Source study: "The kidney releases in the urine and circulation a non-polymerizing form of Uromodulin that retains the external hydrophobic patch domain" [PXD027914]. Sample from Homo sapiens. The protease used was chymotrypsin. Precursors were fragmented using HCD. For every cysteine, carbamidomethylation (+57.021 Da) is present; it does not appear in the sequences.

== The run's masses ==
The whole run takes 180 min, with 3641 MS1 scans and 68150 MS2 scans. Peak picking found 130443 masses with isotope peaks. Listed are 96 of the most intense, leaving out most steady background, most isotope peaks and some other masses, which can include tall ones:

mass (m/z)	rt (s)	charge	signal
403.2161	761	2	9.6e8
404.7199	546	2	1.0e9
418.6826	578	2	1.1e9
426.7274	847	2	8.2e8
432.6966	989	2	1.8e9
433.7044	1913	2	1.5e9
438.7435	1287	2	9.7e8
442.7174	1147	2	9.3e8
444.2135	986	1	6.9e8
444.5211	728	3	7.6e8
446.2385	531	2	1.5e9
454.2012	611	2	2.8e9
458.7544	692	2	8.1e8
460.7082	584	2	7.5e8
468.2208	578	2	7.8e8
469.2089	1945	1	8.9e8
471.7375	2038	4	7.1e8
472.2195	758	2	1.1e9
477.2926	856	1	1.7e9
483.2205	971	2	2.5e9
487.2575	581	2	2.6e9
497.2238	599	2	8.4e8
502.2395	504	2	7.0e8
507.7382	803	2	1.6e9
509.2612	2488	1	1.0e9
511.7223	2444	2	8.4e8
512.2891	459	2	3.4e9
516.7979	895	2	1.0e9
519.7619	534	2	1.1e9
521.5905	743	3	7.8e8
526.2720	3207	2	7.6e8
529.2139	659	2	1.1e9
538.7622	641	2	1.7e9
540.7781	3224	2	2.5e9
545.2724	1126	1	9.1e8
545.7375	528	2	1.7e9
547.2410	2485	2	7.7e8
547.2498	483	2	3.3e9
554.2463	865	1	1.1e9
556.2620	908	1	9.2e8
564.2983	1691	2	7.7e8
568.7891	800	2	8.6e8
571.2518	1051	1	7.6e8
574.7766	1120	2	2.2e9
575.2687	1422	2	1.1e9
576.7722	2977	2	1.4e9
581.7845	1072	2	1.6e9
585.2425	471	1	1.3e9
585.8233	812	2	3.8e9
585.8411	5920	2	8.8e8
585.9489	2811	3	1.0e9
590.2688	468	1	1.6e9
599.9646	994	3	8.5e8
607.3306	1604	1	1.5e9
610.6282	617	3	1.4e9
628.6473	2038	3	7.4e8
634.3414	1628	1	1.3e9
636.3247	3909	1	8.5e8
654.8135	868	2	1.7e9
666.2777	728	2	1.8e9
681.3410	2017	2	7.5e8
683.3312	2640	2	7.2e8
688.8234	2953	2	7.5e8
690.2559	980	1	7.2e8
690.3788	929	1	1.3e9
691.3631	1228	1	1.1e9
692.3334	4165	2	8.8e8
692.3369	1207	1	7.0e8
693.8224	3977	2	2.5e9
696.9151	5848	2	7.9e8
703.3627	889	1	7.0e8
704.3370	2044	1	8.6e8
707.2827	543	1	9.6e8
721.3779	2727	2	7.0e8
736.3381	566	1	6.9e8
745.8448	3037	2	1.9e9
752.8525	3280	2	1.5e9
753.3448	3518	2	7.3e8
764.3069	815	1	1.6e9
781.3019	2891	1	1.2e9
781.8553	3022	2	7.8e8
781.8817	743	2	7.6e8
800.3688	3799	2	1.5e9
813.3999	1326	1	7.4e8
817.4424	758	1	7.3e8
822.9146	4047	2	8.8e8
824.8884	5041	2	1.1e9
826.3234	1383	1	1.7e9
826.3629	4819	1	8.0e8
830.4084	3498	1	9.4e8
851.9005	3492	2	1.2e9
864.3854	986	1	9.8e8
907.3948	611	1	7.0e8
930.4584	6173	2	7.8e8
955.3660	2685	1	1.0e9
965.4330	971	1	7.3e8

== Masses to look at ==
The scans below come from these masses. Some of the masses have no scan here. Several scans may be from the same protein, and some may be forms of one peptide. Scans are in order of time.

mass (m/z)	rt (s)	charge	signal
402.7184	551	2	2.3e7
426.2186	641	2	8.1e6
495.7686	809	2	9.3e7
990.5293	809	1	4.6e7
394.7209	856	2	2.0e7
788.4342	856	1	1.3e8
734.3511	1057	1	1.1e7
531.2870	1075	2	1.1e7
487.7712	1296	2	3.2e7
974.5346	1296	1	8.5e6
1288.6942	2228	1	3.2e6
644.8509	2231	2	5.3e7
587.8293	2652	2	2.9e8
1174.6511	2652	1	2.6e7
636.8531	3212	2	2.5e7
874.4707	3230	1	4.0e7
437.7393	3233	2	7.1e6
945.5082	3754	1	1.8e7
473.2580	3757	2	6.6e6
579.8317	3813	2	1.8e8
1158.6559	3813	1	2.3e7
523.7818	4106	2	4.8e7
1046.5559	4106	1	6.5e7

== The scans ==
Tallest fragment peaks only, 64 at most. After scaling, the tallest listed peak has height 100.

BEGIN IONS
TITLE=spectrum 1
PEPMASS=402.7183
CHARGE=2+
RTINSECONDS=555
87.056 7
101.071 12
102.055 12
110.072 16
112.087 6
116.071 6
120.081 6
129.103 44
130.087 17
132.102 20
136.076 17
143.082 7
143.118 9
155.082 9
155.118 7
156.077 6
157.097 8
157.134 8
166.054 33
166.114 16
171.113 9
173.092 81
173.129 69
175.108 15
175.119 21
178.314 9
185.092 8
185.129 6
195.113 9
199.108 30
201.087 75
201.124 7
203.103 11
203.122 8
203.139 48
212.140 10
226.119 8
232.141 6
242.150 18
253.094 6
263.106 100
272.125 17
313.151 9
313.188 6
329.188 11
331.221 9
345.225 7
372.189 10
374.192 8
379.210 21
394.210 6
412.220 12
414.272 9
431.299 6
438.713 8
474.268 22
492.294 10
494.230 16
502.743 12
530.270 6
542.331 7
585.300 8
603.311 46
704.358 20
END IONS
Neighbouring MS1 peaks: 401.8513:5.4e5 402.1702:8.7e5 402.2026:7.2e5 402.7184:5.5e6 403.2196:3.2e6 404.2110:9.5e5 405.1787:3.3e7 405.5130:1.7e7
Peptide: KTALQPM(+15.99) (doubtful, 35%)
Protein: Uromodulin (UMOD, P07911), if the peptide is right
Fragment assignments:
immonium Q	101.071
y1-CH4SO	102.055
y1	166.054
y2-CH4SO	199.108
b2-H2O	212.140
y2	263.106
p-NH3^2+	394.210
b4	414.272
b5	542.331

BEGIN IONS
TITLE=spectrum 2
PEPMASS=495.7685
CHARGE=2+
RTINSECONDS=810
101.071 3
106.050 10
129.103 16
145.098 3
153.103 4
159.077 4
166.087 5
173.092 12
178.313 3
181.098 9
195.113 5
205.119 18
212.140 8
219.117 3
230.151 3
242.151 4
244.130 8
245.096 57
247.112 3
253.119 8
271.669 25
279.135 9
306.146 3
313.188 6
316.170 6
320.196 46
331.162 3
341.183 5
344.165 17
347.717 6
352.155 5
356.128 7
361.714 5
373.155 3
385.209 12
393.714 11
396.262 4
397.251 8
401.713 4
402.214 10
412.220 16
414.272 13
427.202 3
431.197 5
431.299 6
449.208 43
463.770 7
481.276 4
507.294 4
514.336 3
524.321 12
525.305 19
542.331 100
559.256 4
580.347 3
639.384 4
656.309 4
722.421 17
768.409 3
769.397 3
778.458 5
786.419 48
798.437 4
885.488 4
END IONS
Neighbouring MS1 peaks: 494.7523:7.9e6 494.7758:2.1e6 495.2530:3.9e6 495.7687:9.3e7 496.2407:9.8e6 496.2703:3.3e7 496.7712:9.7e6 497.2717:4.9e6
Peptide: KTALQPM(+15.99)VS (confident, 99%)
Protein: Uromodulin (UMOD, P07911)
Fragment assignments:
immonium Q	101.071
y1	106.050
internal-TA-CO	145.098
internal-TA	173.092
y2	205.119
b2-H2O	212.140
internal-M(+15.99)V-CO	219.117
b2	230.151
internal-LQ	242.151
internal-PM(+15.99)	245.096
internal-M(+15.99)V	247.112
b5^2+	271.669
internal-ALQ	313.188
b6^2+	320.196
internal-PM(+15.99)V	344.165
y3	352.155
internal-QPM(+15.99)	373.155
y4-CH4SO	385.209
b7^2+	393.714
b4-H2O	396.262
b4	414.272
y4-H2O	431.197
y4	449.208
p-CH4SO^2+	463.770
a5	514.336
b5-H2O	524.321
b5-NH3	525.305
b5	542.331
y5-H2O	559.256
b6	639.384
b7-CH4SO	722.421
b7-H2O	768.409
b7-NH3	769.397
b7	786.419
y8-CH4SO	798.437
b8	885.488

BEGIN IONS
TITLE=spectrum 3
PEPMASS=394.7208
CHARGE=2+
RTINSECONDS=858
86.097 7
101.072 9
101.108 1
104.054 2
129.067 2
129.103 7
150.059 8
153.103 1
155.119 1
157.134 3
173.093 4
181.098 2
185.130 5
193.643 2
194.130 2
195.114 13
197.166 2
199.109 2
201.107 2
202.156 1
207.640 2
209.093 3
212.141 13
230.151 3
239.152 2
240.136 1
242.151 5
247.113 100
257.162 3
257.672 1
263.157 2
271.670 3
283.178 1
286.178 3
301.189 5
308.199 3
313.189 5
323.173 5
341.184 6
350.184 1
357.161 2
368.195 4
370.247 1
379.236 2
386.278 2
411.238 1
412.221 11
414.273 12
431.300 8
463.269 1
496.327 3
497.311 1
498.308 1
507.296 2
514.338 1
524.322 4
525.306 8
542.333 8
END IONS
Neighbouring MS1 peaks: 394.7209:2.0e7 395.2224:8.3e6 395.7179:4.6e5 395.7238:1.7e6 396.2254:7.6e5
Compared with scan 2, the neutral mass is about 202.10 Da lighter. The peaks in common include scan 2's b2, b4, b5 and b5^2+. Shifted by that mass: scan 2's y3 to 150.059 (y1 here), y4 to 247.113 (y2 here).
Peptide: KTALQPM (confident, 99%)
Protein: Uromodulin (UMOD, P07911)
Fragment assignments:
immonium L/I	86.097
immonium Q	101.072
a1	101.108
immonium M	104.054
y1	150.059
internal-AL-CO	157.134
internal-TA	173.093
internal-AL	185.130
a2	202.156
b4^2+	207.640
b2-H2O	212.141
b2	230.151
internal-LQ	242.151
y2	247.113
b5-NH3^2+	263.157
b5^2+	271.670
b3-H2O	283.178
internal-TAL	286.178
b3	301.189
internal-ALQ	313.189
y3-H2O	357.161
a4	386.278
b4	414.273
a5	514.338
b5-H2O	524.322
b5-NH3	525.306
b5	542.333

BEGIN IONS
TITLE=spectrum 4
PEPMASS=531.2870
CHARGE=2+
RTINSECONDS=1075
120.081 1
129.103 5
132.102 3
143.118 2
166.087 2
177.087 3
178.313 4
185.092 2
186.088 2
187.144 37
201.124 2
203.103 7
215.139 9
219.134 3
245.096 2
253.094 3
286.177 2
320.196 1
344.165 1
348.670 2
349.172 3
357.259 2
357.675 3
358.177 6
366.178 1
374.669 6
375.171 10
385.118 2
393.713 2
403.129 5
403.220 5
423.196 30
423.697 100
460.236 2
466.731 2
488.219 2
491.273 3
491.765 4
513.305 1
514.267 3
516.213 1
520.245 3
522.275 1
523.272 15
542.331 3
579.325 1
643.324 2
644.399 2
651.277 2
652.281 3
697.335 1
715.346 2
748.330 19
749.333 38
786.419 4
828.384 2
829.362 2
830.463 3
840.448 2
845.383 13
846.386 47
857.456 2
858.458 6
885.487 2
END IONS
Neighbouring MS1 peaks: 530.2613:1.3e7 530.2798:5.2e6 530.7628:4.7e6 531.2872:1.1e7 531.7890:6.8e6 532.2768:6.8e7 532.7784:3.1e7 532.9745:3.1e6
Peptide: KTALQPM(+15.99)VSA (tentative, 40%)
Protein: Uromodulin (UMOD, P07911), if the peptide is right
Fragment assignments:
y2	177.087
b6^2+	320.196
b7^2+	393.713
y4	423.196
y5	520.245
b5	542.331
b7	786.419
b8	885.487

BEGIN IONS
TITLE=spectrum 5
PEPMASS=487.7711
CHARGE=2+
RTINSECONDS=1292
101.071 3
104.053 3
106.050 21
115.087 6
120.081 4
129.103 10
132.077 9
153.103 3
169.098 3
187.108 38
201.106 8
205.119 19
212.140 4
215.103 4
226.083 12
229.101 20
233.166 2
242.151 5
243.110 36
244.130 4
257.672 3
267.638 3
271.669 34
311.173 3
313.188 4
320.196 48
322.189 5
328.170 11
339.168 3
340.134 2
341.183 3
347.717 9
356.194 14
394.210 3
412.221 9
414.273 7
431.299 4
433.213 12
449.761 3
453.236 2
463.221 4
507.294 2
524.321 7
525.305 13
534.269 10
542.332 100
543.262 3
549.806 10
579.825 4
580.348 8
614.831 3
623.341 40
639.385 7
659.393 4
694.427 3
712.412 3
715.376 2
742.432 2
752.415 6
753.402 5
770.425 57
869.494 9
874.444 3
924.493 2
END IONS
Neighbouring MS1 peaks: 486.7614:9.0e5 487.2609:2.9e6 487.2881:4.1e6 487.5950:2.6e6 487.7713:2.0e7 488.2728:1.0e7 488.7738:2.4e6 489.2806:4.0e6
Relative to scan 2, the neutral mass is about 15.99 Da lighter. Recurring here: that scan's b4, b5, b5^2+, b6, b6^2+, y1 and y2. Moved by the same mass: scan 2's b7 to 770.425, b8 to 869.494, y4 to 433.213.
Peptide: KTALQPMVS (confident, 99%)
Protein: Uromodulin (UMOD, P07911)
Fragment assignments:
immonium Q	101.071
immonium M	104.053
y1	106.050
y2-H2O	187.108
internal-PM-CO	201.106
y2	205.119
b2-H2O	212.140
internal-PM	229.101
internal-LQ	242.151
b5^2+	271.669
internal-ALQ	313.188
b6^2+	320.196
internal-PMV	328.170
b4	414.273
y4	433.213
b5-H2O	524.321
b5-NH3	525.305
b5	542.332
y5-H2O	543.262
b6	639.385
a7	742.432
b7-H2O	752.415
b7-NH3	753.402
b7	770.425
b8	869.494

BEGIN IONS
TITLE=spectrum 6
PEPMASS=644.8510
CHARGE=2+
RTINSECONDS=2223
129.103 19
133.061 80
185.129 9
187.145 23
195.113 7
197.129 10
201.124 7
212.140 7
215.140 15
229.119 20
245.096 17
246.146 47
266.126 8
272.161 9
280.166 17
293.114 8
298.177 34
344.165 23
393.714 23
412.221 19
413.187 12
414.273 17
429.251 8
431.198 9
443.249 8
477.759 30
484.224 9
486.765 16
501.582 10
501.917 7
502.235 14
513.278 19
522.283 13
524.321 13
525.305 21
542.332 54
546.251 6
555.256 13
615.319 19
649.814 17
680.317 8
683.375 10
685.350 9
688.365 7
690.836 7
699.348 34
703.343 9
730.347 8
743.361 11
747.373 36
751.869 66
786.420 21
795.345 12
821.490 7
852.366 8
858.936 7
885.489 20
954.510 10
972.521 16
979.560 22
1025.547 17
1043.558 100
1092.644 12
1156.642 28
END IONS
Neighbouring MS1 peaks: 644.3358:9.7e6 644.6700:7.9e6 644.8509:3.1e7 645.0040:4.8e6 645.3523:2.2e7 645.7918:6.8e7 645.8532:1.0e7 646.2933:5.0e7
Against scan 2, the neutral mass is about 298.16 Da heavier. Recurring here: that scan's b4, b5, b7, b7^2+ and b8. Moved by the same mass: that scan's y4 to 747.373 (y7 here).
Peptide: KTALQPM(+15.99)VSALN (confident, 98%)
Protein: Uromodulin (UMOD, P07911)
Fragment assignments:
y1	133.061
internal-AL	185.129
b2-H2O	212.140
y2-NH3	229.119
internal-PM(+15.99)	245.096
y2	246.146
internal-SAL	272.161
internal-PM(+15.99)V	344.165
b7^2+	393.714
b4	414.273
internal-PM(+15.99)VS	431.198
b8^2+	443.249
b9-H2O^2+	477.759
b9^2+	486.765
internal-PM(+15.99)VSA	502.235
b10-H2O^2+	513.278
b10^2+	522.283
b5-H2O	524.321
b5-NH3	525.305
b5	542.332
internal-PM(+15.99)VSAL	615.319
y7-CH4SO	683.375
y7-NH3	730.347
y7	747.373
b7	786.420
b8-CH4SO	821.490
b8	885.489
b9-H2O	954.510
b9	972.521
b10-CH4SO	979.560
b10-H2O	1025.547
b10	1043.558
b11-CH4SO	1092.644
b11	1156.642

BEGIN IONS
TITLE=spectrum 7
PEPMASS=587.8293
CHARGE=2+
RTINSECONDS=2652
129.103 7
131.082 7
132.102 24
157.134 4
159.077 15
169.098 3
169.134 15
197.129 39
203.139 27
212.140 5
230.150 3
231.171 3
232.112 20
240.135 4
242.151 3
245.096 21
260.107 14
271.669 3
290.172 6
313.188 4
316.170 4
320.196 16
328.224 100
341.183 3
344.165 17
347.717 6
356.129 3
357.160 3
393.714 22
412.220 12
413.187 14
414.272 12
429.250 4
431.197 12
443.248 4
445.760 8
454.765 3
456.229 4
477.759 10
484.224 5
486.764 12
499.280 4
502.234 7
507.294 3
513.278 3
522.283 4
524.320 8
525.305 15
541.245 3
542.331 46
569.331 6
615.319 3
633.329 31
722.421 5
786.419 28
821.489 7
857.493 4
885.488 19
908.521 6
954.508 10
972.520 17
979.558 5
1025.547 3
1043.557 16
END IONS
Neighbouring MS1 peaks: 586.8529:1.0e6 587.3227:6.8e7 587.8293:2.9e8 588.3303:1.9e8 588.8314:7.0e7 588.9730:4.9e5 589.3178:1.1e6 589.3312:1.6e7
Compared with scan 6, the neutral mass is about 114.04 Da lighter. Shared peaks include scan 6's b7, b7^2+, b8, b8^2+, b9, b9^2+, b10 and b10^2+. Shifted by that mass: that scan's y2 to 132.102 (y1 here), y7 to 633.329 (y6 here).
Peptide: KTALQPM(+15.99)VSAL (confident, 99%)
Protein: Uromodulin (UMOD, P07911)
Fragment assignments:
internal-SA-CO	131.082
y1	132.102
internal-SA	159.077
y2	203.139
b2-H2O	212.140
b2	230.150
internal-LQ	242.151
internal-PM(+15.99)	245.096
b5^2+	271.669
y3	290.172
internal-ALQ	313.188
b6^2+	320.196
internal-PM(+15.99)V	344.165
b7^2+	393.714
b4	414.272
internal-PM(+15.99)VS	431.197
b8^2+	443.248
b9-H2O^2+	477.759
b9^2+	486.764
internal-PM(+15.99)VSA	502.234
b10-H2O^2+	513.278
b10^2+	522.283
b5-H2O	524.320
b5-NH3	525.305
b5	542.331
y6-CH4SO	569.331
y6-H2O	615.319
y6	633.329
b7-CH4SO	722.421
b7	786.419
b8-CH4SO	821.489
a8	857.493
b8	885.488
b9-CH4SO	908.521
b9-H2O	954.508
b9	972.520
b10-CH4SO	979.558
b10-H2O	1025.547
b10	1043.557

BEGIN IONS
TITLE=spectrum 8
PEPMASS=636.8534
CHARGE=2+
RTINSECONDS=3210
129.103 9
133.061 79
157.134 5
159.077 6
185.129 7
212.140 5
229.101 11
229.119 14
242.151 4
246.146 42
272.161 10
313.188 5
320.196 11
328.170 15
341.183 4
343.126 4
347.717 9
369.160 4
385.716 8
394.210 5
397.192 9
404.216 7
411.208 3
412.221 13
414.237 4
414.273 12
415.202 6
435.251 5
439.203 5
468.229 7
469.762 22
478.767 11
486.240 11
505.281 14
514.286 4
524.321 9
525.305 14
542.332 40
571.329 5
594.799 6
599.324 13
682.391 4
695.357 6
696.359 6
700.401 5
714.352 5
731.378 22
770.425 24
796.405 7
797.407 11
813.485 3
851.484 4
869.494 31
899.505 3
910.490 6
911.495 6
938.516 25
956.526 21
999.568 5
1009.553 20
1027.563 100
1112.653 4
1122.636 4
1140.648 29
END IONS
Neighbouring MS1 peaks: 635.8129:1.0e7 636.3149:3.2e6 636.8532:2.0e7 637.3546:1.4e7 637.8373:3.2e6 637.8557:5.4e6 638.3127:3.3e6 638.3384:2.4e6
Relative to scan 6, this peptide measures about 16.00 Da lighter. The peaks in common include scan 6's b4, b5, y1 and y2. Moved by the same mass, divided by the ion's charge: scan 6's b7 to 770.425, b7^2+ to 385.716, b8 to 869.494, b8^2+ to 435.251, b9 to 956.526.
Peptide: KTALQPMVSALN (confident, 99%)
Protein: Uromodulin (UMOD, P07911)
Fragment assignments:
y1	133.061
internal-AL-CO	157.134
internal-SA	159.077
internal-AL	185.129
b2-H2O	212.140
internal-PM	229.101
y2-NH3	229.119
internal-LQ	242.151
y2	246.146
internal-SAL	272.161
internal-ALQ	313.188
b6^2+	320.196
internal-PMV	328.170
b7^2+	385.716
y4	404.216
internal-TALQ	414.237
b4	414.273
internal-PMVS	415.202
b8^2+	435.251
b9-H2O^2+	469.762
b9^2+	478.767
internal-PMVSA	486.240
b10-H2O^2+	505.281
b10^2+	514.286
b5-H2O	524.321
b5-NH3	525.305
b5	542.332
internal-PMVSAL	599.324
y7-NH3	714.352
y7	731.378
b7	770.425
b8-H2O	851.484
b8	869.494
b9-H2O	938.516
b9	956.526
a10	999.568
b10-H2O	1009.553
b10	1027.563
a11	1112.653
b11-H2O	1122.636
b11	1140.648

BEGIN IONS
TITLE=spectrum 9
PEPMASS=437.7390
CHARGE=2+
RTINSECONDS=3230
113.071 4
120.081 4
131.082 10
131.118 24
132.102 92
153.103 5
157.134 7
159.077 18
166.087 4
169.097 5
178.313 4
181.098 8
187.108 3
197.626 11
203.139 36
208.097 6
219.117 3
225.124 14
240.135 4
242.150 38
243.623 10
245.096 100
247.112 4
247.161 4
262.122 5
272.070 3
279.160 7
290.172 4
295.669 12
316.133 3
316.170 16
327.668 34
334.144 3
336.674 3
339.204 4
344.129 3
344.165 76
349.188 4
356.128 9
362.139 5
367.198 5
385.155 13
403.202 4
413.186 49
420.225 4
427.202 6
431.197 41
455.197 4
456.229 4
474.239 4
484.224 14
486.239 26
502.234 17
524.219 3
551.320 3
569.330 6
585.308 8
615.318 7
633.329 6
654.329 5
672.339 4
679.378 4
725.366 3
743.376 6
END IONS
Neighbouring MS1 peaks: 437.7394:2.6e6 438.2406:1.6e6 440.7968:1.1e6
Relative to scan 7, the neutral mass is about 300.18 Da lighter. Recurring here: scan 7's y1, y2, y3 and y6. Shifted by that mass: scan 7's b5 to 242.150 (b2 here), b7 to 486.239 (b4 here), b8 to 585.308 (b5 here), b9 to 672.339 (b6 here), b10 to 743.376 (b7 here).
Peptide: LQPM(+15.99)VSAL (confident, 99%)
Protein: Uromodulin (UMOD, P07911)
Fragment assignments:
y1	132.102
y2	203.139
b2-NH3	225.124
b2	242.150
y3	290.172
internal-M(+15.99)VS-H2O	316.133
internal-M(+15.99)VS	334.144
b3	339.204
internal-PM(+15.99)V	344.165
internal-PM(+15.99)VS	431.197
b4	486.239
internal-PM(+15.99)VSA	502.234
y6-CH4SO	569.330
b5	585.308
y6-H2O	615.318
y6	633.329
b6-H2O	654.329
b6	672.339
b7-CH4SO	679.378
b7-H2O	725.366
b7	743.376

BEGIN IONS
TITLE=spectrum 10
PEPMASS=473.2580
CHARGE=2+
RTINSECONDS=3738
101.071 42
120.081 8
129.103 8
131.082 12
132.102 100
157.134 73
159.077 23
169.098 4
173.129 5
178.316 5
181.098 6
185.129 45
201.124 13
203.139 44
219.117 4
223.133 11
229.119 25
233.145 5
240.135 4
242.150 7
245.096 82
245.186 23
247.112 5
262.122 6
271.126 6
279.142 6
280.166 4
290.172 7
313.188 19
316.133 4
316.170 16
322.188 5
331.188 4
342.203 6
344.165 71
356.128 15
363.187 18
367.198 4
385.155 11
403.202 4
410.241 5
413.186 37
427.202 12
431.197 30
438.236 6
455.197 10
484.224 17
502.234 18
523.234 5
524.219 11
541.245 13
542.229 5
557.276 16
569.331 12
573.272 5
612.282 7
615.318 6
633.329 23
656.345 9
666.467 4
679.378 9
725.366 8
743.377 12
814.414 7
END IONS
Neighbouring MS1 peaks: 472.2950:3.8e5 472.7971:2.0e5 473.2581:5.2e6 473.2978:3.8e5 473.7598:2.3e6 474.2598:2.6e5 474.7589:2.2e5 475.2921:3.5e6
Relative to scan 9, this peptide measures about 71.04 Da heavier. The peaks in common include scan 9's y1, y2, y3 and y6. Moved by the same mass: scan 9's b2 to 313.188 (b3 here), b3 to 410.241 (b4 here), b4 to 557.276 (b5 here), b5 to 656.345 (b6 here), b6 to 743.377 (b7 here).
Peptide: ALQPM(+15.99)VSAL (confident, 99%)
Protein: Uromodulin (UMOD, P07911)
Fragment assignments:
immonium Q	101.071
y1	132.102
a2	157.134
b2	185.129
y2	203.139
y3	290.172
b3	313.188
internal-PM(+15.99)V	344.165
b4	410.241
internal-PM(+15.99)VS	431.197
internal-PM(+15.99)VSA	502.234
b5	557.276
y6-CH4SO	569.331
y6-H2O	615.318
y6	633.329
b6	656.345
b7-CH4SO	679.378
b7-H2O	725.366
b7	743.377
b8	814.414

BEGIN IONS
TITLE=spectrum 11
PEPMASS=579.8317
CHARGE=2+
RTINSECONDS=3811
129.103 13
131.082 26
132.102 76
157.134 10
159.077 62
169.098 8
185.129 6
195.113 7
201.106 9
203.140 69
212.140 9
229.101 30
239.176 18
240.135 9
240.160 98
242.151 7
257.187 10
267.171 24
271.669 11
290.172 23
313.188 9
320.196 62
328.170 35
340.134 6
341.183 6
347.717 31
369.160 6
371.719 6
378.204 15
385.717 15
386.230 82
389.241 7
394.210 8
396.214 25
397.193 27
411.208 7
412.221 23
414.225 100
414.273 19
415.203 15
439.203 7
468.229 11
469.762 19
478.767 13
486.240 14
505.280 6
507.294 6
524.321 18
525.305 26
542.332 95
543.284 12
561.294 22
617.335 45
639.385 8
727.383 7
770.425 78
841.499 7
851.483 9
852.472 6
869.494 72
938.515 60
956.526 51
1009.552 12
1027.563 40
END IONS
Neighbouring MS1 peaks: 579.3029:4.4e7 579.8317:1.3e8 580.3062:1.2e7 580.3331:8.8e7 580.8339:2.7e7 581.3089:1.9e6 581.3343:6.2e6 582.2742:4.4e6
Relative to scan 7, this peptide measures about 16.00 Da lighter. Shared peaks include scan 7's b4, b5, b5^2+, b6^2+, y1, y2 and y3. Moved by the same mass, divided by the ion's charge: scan 7's b7 to 770.425, b7^2+ to 385.717, b8 to 869.494, b9 to 956.526, b9^2+ to 478.767.
Peptide: KTALQPMVSAL (confident, 99%)
Protein: Uromodulin (UMOD, P07911)
Fragment assignments:
internal-SA-CO	131.082
y1	132.102
internal-SA	159.077
y2-H2O	185.129
internal-PM-CO	201.106
y2	203.140
b2-H2O	212.140
internal-PM	229.101
internal-LQ	242.151
b5^2+	271.669
y3	290.172
internal-ALQ	313.188
b6^2+	320.196
internal-PMV	328.170
b7^2+	385.717
y4	389.241
b4	414.273
internal-PMVS	415.203
b9-H2O^2+	469.762
b9^2+	478.767
internal-PMVSA	486.240
b10-H2O^2+	505.280
b5-H2O	524.321
b5-NH3	525.305
b5	542.332
y6	617.335
b6	639.385
y7-H2O	727.383
b7	770.425
a8	841.499
b8-H2O	851.483
b8-NH3	852.472
b8	869.494
b9-H2O	938.515
b9	956.526
b10-H2O	1009.552
b10	1027.563

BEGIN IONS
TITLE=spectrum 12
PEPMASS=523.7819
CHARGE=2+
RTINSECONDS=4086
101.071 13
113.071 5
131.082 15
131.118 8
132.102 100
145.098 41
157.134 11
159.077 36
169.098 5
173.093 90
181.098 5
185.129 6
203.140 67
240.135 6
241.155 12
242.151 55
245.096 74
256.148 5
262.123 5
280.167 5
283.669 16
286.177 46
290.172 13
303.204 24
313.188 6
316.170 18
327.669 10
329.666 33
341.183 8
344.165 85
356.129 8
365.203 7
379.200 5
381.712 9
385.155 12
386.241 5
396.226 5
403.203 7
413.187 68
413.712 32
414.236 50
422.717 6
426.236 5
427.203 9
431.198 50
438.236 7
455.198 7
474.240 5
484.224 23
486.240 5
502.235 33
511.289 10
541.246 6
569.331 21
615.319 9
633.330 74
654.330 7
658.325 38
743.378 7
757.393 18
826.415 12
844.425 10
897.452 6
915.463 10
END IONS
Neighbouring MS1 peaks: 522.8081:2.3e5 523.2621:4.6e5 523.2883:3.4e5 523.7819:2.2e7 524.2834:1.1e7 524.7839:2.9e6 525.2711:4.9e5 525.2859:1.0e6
Against scan 10, the neutral mass is about 101.05 Da heavier. The peaks in common include that scan's y1, y2, y3 and y6. Moved by the same mass: scan 10's b2 to 286.177 (b3 here), b3 to 414.236 (b4 here), b4 to 511.289 (b5 here), b5 to 658.325 (b6 here), b6 to 757.393 (b7 here).
Peptide: TALQPM(+15.99)VSAL (confident, 99%)
Protein: Uromodulin (UMOD, P07911)
Fragment assignments:
immonium Q	101.071
internal-SA-CO	131.082
y1	132.102
a2	145.098
internal-SA	159.077
b2	173.093
y2-H2O	185.129
y2	203.140
internal-LQ	242.151
internal-PM(+15.99)	245.096
b3	286.177
y3	290.172
internal-ALQ	313.188
internal-PM(+15.99)V	344.165
a4	386.241
b4-H2O	396.226
b4	414.236
internal-PM(+15.99)VS	431.198
internal-LQPM(+15.99)	486.240
internal-PM(+15.99)VSA	502.235
b5	511.289
y6-CH4SO	569.331
y6-H2O	615.319
y6	633.330
b6	658.325
y7-H2O	743.378
b7	757.393
b8-H2O	826.415
b8	844.425
b9-H2O	897.452
b9	915.463

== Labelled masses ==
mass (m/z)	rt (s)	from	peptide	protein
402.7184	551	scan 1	KTALQPM(+15.99) (only a guess)	UMOD, if the peptide is right
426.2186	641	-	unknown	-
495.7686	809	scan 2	KTALQPM(+15.99)VS	UMOD
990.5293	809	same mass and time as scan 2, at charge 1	KTALQPM(+15.99)VS	UMOD
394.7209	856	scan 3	KTALQPM	UMOD
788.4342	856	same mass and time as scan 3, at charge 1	KTALQPM	UMOD
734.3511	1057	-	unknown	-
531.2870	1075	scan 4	KTALQPM(+15.99)VSA (only a guess)	UMOD, if the peptide is right
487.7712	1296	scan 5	KTALQPMVS	UMOD
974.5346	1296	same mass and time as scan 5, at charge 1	KTALQPMVS	UMOD
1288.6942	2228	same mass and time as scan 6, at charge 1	KTALQPM(+15.99)VSALN	UMOD
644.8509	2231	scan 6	KTALQPM(+15.99)VSALN	UMOD
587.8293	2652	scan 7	KTALQPM(+15.99)VSAL	UMOD
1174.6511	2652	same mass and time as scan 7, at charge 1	KTALQPM(+15.99)VSAL	UMOD
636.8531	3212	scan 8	KTALQPMVSALN	UMOD
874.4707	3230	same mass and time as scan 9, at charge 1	LQPM(+15.99)VSAL	UMOD
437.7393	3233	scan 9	LQPM(+15.99)VSAL	UMOD
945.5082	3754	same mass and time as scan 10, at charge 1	ALQPM(+15.99)VSAL	UMOD
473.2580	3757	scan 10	ALQPM(+15.99)VSAL	UMOD
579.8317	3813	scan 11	KTALQPMVSAL	UMOD
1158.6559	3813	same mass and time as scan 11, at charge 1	KTALQPMVSAL	UMOD
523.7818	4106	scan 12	TALQPM(+15.99)VSAL	UMOD
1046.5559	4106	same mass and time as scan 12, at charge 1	TALQPM(+15.99)VSAL	UMOD

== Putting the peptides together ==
- Scans 2, 3, 5, 6, 7, 8, 9, 10, 11 and 12: 7 peptides of Uromodulin (UMOD, P07911). These scans cover residues 436-447 of its 640 residues. Scans 1 and 4 may belong here too.